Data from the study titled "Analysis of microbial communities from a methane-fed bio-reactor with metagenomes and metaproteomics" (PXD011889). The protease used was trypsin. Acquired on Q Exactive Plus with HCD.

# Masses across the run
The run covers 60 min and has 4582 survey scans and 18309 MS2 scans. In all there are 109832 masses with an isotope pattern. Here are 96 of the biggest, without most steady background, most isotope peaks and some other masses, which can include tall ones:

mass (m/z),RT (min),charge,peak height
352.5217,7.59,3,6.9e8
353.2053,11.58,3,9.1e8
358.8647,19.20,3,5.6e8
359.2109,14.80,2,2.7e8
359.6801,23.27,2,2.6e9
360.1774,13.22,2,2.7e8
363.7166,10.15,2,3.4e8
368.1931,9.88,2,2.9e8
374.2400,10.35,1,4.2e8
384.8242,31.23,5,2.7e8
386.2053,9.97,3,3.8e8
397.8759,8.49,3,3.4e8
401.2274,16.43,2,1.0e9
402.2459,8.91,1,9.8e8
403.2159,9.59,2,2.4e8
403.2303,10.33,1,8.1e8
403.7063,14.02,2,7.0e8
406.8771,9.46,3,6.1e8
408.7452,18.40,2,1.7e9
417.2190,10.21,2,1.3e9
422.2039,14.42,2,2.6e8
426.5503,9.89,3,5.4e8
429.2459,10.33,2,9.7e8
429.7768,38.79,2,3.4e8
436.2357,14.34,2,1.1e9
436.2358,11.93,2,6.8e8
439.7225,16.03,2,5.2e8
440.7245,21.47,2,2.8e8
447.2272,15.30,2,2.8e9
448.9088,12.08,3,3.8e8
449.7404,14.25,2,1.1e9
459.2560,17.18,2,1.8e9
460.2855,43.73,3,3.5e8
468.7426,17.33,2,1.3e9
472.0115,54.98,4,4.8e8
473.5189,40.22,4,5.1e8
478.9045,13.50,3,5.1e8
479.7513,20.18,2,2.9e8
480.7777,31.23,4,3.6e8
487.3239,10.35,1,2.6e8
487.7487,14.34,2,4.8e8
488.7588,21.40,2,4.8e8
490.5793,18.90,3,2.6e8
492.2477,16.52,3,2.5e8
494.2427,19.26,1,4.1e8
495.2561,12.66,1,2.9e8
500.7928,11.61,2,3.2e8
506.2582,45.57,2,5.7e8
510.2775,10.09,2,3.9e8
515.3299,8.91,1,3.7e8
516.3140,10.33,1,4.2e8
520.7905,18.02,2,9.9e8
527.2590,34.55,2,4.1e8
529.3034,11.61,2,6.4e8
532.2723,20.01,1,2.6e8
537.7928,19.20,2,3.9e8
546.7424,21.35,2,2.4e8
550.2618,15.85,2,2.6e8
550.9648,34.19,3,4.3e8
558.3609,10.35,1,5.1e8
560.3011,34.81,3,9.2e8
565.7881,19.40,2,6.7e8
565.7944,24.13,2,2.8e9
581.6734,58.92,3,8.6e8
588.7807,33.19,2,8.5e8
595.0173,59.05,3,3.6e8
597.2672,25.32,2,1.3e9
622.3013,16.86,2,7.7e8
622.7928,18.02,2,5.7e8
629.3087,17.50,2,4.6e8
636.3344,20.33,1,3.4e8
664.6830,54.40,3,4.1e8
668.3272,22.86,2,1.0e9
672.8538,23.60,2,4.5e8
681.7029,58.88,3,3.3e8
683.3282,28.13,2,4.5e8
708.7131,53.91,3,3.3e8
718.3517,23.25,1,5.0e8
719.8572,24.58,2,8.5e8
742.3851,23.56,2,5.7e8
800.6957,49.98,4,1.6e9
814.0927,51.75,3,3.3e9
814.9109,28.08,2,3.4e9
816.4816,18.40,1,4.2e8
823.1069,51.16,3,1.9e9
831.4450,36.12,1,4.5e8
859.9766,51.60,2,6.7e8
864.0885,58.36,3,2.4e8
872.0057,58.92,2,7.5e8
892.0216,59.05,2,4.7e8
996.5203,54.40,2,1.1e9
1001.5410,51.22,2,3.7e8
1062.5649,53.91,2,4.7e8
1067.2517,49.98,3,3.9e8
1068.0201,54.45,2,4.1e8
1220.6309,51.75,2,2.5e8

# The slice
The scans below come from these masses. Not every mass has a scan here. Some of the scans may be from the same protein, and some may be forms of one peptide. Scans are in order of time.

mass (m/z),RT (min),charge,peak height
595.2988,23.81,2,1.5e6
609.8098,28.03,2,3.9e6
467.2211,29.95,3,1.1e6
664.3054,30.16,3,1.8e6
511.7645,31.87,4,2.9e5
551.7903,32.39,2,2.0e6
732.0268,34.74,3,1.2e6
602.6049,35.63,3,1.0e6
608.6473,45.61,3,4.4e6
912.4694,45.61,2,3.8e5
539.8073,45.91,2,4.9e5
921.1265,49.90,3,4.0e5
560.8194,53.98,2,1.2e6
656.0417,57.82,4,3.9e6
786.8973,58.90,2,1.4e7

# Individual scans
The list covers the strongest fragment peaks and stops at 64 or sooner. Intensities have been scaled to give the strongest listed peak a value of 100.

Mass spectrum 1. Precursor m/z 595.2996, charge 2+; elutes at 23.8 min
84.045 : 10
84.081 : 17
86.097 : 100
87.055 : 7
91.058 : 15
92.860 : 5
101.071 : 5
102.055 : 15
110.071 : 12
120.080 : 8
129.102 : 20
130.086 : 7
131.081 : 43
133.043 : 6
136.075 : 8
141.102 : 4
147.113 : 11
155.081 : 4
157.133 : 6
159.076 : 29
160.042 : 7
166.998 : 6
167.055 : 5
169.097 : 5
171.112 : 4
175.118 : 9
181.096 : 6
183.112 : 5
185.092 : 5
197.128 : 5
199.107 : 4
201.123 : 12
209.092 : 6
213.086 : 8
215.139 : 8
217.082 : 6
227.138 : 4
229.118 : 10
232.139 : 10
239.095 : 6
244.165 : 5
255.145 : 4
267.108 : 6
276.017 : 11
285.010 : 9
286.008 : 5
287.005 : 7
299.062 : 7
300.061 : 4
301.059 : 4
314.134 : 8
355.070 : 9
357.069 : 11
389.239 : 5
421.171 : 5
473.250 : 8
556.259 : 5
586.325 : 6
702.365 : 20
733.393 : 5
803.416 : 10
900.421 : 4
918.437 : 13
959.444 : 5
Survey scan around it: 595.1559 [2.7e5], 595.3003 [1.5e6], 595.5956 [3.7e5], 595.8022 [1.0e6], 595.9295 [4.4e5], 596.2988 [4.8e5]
Sequences that fit:
#1 SALDTPTDLEK (99%)
Identified fragments: 84.045 E-18 immonium | 84.081 K-17 immonium | 86.097 L/I immonium | 102.055 E immonium | 129.102 y1-18 | 130.086 y1-17 | 131.081 a2 | 147.113 y1 | 159.076 b2 | 244.165 a3 | 314.134 int. DTP | 389.239 y3 | 556.259 int. PTDLE | 702.365 y6 | 803.416 y7 | 900.421 y8-18 | 918.437 y8

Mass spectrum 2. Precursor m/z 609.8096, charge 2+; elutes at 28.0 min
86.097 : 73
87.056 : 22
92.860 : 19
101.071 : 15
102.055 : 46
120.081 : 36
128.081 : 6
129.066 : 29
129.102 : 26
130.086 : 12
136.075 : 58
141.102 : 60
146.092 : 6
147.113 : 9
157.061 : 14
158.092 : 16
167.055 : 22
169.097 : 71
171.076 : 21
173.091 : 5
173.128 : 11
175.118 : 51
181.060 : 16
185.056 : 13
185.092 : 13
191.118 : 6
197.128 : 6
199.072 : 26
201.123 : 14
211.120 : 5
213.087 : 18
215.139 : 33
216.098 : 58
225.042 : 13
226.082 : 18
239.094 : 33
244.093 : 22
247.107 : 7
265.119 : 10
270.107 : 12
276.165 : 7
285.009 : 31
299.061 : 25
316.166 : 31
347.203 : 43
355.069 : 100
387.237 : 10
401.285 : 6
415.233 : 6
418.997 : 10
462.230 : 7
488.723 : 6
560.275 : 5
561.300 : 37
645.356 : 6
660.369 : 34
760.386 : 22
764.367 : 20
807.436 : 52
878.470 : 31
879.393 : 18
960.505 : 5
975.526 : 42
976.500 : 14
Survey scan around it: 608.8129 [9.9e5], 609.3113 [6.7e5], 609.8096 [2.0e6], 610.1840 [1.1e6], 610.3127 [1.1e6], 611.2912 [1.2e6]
Sequences that fit:
#1 NEPAFVVDTAR (99%)
Identified fragments: 87.056 a1 | 102.055 E immonium | 120.081 F immonium | 158.092 y1-17 | 175.118 y1 | 216.098 a2 | 226.082 b2-18 | 244.093 b2 | 316.166 int. PAF | 347.203 y3 | 415.233 int. PAFV | 462.230 y4 | 561.300 y5 | 660.369 y6 | 807.436 y7 | 878.470 y8 | 975.526 y9

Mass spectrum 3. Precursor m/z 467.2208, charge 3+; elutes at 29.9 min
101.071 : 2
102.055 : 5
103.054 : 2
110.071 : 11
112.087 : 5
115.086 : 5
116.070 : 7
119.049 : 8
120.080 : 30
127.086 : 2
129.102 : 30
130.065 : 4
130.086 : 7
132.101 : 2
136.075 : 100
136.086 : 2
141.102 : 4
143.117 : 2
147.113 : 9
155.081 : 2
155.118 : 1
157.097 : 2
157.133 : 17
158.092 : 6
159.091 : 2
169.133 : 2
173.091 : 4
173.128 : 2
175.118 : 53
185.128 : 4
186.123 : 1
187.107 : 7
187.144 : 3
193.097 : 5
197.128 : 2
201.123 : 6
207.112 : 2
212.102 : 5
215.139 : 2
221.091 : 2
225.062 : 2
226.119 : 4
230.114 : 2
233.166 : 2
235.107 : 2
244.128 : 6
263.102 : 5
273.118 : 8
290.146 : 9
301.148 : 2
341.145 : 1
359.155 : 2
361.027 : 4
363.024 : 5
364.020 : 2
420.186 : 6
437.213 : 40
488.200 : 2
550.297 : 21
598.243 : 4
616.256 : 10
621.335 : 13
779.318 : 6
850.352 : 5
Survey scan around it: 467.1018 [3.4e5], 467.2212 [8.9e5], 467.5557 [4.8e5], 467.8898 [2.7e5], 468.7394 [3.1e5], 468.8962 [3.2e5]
Sequences that fit:
#1 KDDEAGYAIFDR (99%)
Identified fragments: 102.055 E immonium | 112.087 R-17 immonium | 120.080 F immonium | 136.075 Y immonium | 157.133 int. AI-28 | 158.092 y1-17 | 175.118 y1 | 185.128 int. AI | 193.097 int. GY-28 | 207.112 int. YA-28 | 221.091 int. GY | 226.119 b2-18 | 235.107 int. YA | 244.128 b2 | 263.102 int. FD | 273.118 y2-17 | 290.146 y2 | 341.145 b3-18 | 359.155 b3 | 420.186 y3-17 | 437.213 y3 | 488.200 b4 | 550.297 y4 | 598.243 b6-18 | 616.256 b6 | 621.335 y5 | 779.318 b7 | 850.352 b8

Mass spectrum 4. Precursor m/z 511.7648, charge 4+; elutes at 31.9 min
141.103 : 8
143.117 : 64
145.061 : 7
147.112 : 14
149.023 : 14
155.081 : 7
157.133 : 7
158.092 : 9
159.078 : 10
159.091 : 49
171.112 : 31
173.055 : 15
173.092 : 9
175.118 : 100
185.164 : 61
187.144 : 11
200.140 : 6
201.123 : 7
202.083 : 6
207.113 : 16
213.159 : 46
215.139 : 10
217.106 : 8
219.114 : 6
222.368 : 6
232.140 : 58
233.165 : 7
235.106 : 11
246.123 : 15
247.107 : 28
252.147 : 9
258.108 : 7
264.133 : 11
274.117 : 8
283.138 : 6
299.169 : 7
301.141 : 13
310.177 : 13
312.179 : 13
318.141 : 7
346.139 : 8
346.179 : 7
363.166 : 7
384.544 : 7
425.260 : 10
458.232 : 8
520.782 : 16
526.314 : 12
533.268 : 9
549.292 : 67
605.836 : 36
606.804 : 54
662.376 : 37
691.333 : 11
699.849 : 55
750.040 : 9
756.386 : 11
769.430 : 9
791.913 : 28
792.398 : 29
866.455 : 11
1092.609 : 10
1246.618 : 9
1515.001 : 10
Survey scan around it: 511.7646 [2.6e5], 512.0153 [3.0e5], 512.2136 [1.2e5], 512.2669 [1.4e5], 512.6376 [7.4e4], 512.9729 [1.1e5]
Sequences that fit:
#1 AVQYALWGDRDGSVTIHR (50%)
#2 AVQYAIWGDRDGSVTIHR (50%)
These differ only by I and L, which have the same mass.
Identified fragments, assuming the first: 143.117 a2 | 145.061 int. GS | 158.092 y1-17 | 159.091 W immonium | 171.112 b2 | 173.055 int. GD | 175.118 y1 | 187.144 int. TI-28 | 201.123 int. VT | 207.113 int. YA-28 | 215.139 int. TI | 235.106 int. YA | 299.169 b3 | 312.179 y2 | 363.166 int. QYA | 425.260 y3 | 520.782 y9^2+ | 526.314 y4 | 533.268 b5 | 606.804 y11^2+ | 691.333 y12-17^2+ | 699.849 y12^2+ | 756.386 y13^2+ | 769.430 y7 | 791.913 y14^2+ | 866.455 y8-18

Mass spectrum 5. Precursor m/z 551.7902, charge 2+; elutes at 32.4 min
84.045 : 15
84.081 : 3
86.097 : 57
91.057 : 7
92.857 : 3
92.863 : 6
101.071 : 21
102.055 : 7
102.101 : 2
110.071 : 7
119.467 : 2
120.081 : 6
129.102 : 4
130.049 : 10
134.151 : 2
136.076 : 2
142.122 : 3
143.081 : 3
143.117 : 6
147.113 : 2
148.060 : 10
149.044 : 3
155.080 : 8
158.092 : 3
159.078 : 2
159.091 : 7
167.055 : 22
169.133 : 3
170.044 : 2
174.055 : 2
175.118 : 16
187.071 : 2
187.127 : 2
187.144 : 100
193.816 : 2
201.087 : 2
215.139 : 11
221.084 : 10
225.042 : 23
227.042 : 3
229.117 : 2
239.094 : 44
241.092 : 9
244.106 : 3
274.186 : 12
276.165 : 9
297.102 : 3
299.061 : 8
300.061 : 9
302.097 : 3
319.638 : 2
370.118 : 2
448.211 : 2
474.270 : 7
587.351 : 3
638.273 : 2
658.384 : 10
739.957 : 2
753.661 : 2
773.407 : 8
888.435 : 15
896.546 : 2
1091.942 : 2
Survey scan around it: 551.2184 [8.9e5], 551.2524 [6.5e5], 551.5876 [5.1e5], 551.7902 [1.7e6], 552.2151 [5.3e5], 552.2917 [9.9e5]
Sequences that fit:
#1 TLDDALAEVR (99%)
Identified fragments: 84.045 E-18 immonium | 86.097 L/I immonium | 102.055 E immonium | 158.092 y1-17 | 175.118 y1 | 187.071 int. DA | 187.144 a2 | 201.087 int. AE | 215.139 b2 | 229.117 int. LD | 274.186 y2 | 302.097 int. DDA | 474.270 y4 | 587.351 y5 | 658.384 y6 | 773.407 y7 | 888.435 y8

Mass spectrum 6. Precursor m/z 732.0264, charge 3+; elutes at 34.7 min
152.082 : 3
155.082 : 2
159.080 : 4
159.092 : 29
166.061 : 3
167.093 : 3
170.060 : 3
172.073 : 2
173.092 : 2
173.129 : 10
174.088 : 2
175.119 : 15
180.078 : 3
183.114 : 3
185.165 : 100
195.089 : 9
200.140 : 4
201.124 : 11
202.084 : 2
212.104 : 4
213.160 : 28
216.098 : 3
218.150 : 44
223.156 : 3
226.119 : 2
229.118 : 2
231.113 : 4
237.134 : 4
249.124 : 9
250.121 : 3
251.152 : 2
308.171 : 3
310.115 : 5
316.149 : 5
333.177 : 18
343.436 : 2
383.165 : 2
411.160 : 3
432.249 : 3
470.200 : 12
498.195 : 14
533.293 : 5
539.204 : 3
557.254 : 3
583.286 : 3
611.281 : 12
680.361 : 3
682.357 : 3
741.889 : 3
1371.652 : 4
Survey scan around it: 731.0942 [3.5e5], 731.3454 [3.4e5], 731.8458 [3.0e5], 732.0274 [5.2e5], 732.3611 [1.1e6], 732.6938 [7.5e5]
Sequences that fit:
#1 VLSTDGHIVEGNYEFTVDAK (90%)
Identified fragments: 167.093 y3^2+ | 172.073 int. GN | 185.165 a2 | 195.089 int. GH | 200.140 y2-18 | 201.124 y2-17 | 213.160 b2 | 218.150 y2 | 223.156 int. HI-28 | 229.118 int. VE | 231.113 int. FT-18 | 249.124 int. FT | 251.152 int. HI | 308.171 int. GHI | 310.115 int. DGH | 316.149 y3-17 | 333.177 y3 | 411.160 int. TDGH | 432.249 y4 | 533.293 y5 | 680.361 y6 | 1371.652 y12

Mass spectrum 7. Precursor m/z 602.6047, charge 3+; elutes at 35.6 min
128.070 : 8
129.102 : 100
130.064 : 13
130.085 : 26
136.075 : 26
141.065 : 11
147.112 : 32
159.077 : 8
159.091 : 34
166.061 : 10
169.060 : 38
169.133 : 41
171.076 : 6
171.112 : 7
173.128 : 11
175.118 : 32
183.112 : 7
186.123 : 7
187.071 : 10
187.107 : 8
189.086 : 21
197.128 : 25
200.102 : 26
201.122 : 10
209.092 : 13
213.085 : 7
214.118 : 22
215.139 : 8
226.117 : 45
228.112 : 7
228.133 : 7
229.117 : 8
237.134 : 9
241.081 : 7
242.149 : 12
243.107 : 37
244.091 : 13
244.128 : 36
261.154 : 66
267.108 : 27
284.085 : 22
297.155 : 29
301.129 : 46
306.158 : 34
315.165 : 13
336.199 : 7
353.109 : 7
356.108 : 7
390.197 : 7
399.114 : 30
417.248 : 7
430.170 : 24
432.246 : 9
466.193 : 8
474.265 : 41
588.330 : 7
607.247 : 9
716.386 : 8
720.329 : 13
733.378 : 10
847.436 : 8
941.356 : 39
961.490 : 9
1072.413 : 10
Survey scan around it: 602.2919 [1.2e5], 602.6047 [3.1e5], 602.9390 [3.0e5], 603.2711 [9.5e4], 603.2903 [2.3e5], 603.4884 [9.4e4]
Sequences that fit:
#1 EGN[+0.9840]DLYHEMIEGGVNK (85%)
Identified fragments: 129.102 y1-18 | 130.085 y1-17 | 136.075 Y immonium | 147.112 y1 | 159.077 a2 | 169.060 b2-18 | 187.071 b2 | 214.118 int. GGV | 244.091 int. EGG | 244.128 y2-17 | 261.154 y2 | 284.085 b3-18 | 399.114 b4-18 | 417.248 y4 | 430.170 int. YHE | 474.265 y5 | 716.386 y7 | 847.436 y8 | 941.356 b8-18 | 1072.413 b9-18

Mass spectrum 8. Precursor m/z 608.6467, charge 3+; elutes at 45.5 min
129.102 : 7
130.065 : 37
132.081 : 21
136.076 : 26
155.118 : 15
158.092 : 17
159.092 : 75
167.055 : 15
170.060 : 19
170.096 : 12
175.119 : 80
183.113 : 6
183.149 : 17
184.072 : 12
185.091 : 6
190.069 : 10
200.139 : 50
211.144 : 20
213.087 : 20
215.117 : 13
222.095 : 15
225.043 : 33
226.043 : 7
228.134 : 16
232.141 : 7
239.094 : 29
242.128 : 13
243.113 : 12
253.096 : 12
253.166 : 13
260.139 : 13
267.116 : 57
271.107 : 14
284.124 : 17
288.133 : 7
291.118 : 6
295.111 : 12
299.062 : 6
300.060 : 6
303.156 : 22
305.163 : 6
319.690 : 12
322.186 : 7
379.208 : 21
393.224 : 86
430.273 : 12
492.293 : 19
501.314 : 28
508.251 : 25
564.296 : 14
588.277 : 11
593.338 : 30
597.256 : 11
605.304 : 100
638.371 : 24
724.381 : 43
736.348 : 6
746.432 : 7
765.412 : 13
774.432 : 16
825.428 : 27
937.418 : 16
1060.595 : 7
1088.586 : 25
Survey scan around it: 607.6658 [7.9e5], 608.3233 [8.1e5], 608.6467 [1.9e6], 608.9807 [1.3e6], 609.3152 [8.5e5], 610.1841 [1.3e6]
Sequences that fit:
#1 MYLRPLLGSGMPDAFR (99%)
Identified fragments: 136.076 Y immonium | 158.092 y1-17 | 175.119 y1 | 183.149 int. PL-28 | 185.091 int. PD-28 | 211.144 int. PL | 213.087 int. PD | 267.116 a2 | 284.124 int. PDA | 295.111 b2 | 303.156 y5^2+ | 305.163 y2-17 | 322.186 y2 | 379.208 b6-17^2+ | 393.224 y3 | 508.251 y4 | 564.296 b4 | 588.277 y5-17 | 605.304 y5 | 736.348 y6 | 746.432 a6 | 765.412 y14^2+ | 774.432 b6 | 937.418 y9 | 1060.595 a10 | 1088.586 b10

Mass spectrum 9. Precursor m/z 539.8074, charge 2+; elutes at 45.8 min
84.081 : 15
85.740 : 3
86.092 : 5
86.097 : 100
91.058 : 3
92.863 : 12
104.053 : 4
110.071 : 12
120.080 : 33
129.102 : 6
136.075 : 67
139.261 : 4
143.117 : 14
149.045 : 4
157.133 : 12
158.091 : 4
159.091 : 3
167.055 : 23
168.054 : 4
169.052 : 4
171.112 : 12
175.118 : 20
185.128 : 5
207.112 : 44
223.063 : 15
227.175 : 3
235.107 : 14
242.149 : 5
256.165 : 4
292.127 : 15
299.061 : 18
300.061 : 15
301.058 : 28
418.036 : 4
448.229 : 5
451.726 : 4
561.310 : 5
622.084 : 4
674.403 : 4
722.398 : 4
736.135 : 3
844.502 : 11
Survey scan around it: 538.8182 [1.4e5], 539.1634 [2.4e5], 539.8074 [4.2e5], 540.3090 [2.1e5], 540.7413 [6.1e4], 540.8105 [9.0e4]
Sequences that fit:
#1 AYGLLLAAMR (85%)
Identified fragments: 86.097 L/I immonium | 104.053 M immonium | 136.075 Y immonium | 143.117 int. GL-28 | 157.133 int. LA-28 | 158.091 y1-17 | 171.112 int. GL | 175.118 y1 | 185.128 int. LA | 207.112 a2 | 227.175 int. LL | 235.107 b2 | 256.165 int. LAA | 292.127 b3 | 448.229 y4 | 561.310 y5 | 674.403 y6 | 844.502 y8

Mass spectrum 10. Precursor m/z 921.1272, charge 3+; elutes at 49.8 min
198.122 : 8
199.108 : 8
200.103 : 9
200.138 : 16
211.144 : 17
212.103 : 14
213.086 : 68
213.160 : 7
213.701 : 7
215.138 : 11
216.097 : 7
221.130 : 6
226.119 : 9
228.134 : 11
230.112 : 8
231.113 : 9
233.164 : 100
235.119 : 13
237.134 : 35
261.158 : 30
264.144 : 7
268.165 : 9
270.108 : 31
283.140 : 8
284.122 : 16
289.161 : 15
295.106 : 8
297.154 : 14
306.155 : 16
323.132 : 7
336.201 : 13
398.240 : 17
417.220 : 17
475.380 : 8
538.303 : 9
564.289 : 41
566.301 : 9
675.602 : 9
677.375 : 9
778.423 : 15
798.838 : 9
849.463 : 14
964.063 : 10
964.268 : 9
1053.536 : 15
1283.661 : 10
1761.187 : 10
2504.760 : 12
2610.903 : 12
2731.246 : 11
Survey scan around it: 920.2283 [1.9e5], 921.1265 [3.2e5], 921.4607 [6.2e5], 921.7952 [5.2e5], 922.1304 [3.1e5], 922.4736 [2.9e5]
Sequences that fit:
#1 FIPAHPIAGTEFSGPDAGFATLFQNR (90%)
Identified fragments: 212.103 int. AGT-18 | 230.112 int. AGT | 233.164 a2 | 261.158 b2 | 270.108 int. GPD | 284.122 int. PDA | 289.161 y2 | 306.155 int. PAH | 417.220 y3 | 564.289 y4 | 566.301 b5 | 677.375 y5 | 778.423 y6 | 849.463 y7 | 1053.536 y9

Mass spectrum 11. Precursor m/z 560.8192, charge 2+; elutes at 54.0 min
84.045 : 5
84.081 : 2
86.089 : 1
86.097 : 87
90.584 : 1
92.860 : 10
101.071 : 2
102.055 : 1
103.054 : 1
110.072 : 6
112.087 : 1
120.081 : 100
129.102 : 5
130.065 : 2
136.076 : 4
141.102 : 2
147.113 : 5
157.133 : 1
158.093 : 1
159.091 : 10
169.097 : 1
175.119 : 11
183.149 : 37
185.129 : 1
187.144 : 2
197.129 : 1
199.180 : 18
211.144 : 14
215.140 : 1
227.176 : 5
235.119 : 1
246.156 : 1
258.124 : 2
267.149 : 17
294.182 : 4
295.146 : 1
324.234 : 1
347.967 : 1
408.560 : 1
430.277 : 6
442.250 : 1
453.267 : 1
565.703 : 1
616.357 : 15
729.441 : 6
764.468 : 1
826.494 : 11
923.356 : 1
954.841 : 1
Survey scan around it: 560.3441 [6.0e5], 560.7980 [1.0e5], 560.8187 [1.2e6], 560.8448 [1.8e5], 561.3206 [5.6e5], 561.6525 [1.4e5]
Sequences that fit:
#1 FFPLWALAR (90%)
Identified fragments: 86.097 L/I immonium | 112.087 R-17 immonium | 120.081 F immonium | 157.133 int. AL-28 | 158.093 y1-17 | 159.091 W immonium | 175.119 y1 | 183.149 int. PL-28 | 185.129 int. AL | 211.144 int. PL | 246.156 y2 | 258.124 int. WA | 267.149 a2 | 295.146 b2 | 430.277 y4 | 616.357 y5 | 729.441 y6 | 826.494 y7

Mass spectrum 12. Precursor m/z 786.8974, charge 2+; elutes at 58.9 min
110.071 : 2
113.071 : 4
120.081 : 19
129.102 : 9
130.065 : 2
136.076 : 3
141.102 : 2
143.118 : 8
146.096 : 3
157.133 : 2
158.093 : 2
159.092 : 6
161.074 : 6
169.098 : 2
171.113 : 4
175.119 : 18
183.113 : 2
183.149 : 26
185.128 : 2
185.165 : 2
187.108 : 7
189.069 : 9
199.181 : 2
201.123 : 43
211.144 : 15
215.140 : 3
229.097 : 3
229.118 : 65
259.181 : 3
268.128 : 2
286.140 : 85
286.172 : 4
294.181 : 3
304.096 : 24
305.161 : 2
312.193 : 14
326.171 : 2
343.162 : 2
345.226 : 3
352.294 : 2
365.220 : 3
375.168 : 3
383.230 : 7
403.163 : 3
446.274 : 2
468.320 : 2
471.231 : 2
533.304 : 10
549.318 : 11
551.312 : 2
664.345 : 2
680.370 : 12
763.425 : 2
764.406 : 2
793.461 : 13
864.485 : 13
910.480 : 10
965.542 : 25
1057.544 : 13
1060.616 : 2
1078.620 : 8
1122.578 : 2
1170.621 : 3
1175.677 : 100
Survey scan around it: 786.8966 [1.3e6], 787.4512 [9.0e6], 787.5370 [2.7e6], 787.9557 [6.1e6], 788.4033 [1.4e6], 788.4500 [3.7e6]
Sequences that fit:
#1 GMDVLFFVDNIFR (99%)
Identified fragments: 120.081 F immonium | 158.093 y1-17 | 161.074 a2 | 175.119 y1 | 189.069 b2 | 304.096 b3 | 305.161 y2-17 | 375.168 a4 | 403.163 b4 | 549.318 y4 | 664.345 y5 | 910.480 y7 | 1057.544 y8 | 1170.621 y9

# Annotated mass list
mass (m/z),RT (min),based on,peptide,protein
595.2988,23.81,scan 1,SALDTPTDLEK,DNA starvation/stationary phase protection protein (A0ABX6EIJ9)
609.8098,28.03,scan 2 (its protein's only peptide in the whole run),NEPAFVVDTAR,TatD family deoxyribonuclease (A0ABX6ECW1) (rests on one peptide)
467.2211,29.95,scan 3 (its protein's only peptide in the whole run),KDDEAGYAIFDR,DUF3526 domain-containing protein (A0A3G8M9Y6) (rests on one peptide)
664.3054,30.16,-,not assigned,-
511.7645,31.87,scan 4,AVQYALWGDRDGSVTIHR (I or L uncertain),pfp
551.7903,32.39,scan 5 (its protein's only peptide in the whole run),TLDDALAEVR,putA (rests on one peptide)
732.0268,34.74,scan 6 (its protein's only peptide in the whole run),VLSTDGHIVEGNYEFTVDAK,Copper resistance protein CopC (A0ABX6EKJ9) (rests on one peptide)
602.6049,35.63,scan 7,EGN[+0.9840]DLYHEMIEGGVNK,a variant or close relative of atpD
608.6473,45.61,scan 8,MYLRPLLGSGMPDAFR,pfp
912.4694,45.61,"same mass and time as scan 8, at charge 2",MYLRPLLGSGMPDAFR,pfp
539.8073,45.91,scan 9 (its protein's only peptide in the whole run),AYGLLLAAMR,2-oxoisovalerate dehydrogenase subunit beta (A0A9W6LQS9) (rests on one peptide)
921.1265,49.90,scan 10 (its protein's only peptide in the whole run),FIPAHPIAGTEFSGPDAGFATLFQNR,prephenate dehydrogenase (A0A3G8M4N3) (rests on one peptide)
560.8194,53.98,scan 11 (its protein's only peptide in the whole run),FFPLWALAR,shc (rests on one peptide)
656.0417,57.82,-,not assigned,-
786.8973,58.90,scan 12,GMDVLFFVDNIFR,a variant or close relative of atpD

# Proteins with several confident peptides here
- Scans 4 and 8: 2 peptides of Pyrophosphate--fructose 6-phosphate 1-phosphotransferase (pfp, A0A9W6GS06, Methylocystis echinoides). These scans cover residues 321-338 and 379-394 of its 405 residues.
- Scans 7 and 12: 2 peptides of ATP synthase subunit beta (atpD, A0A9W6GXF4, Methylocystis echinoides) or of its close relatives.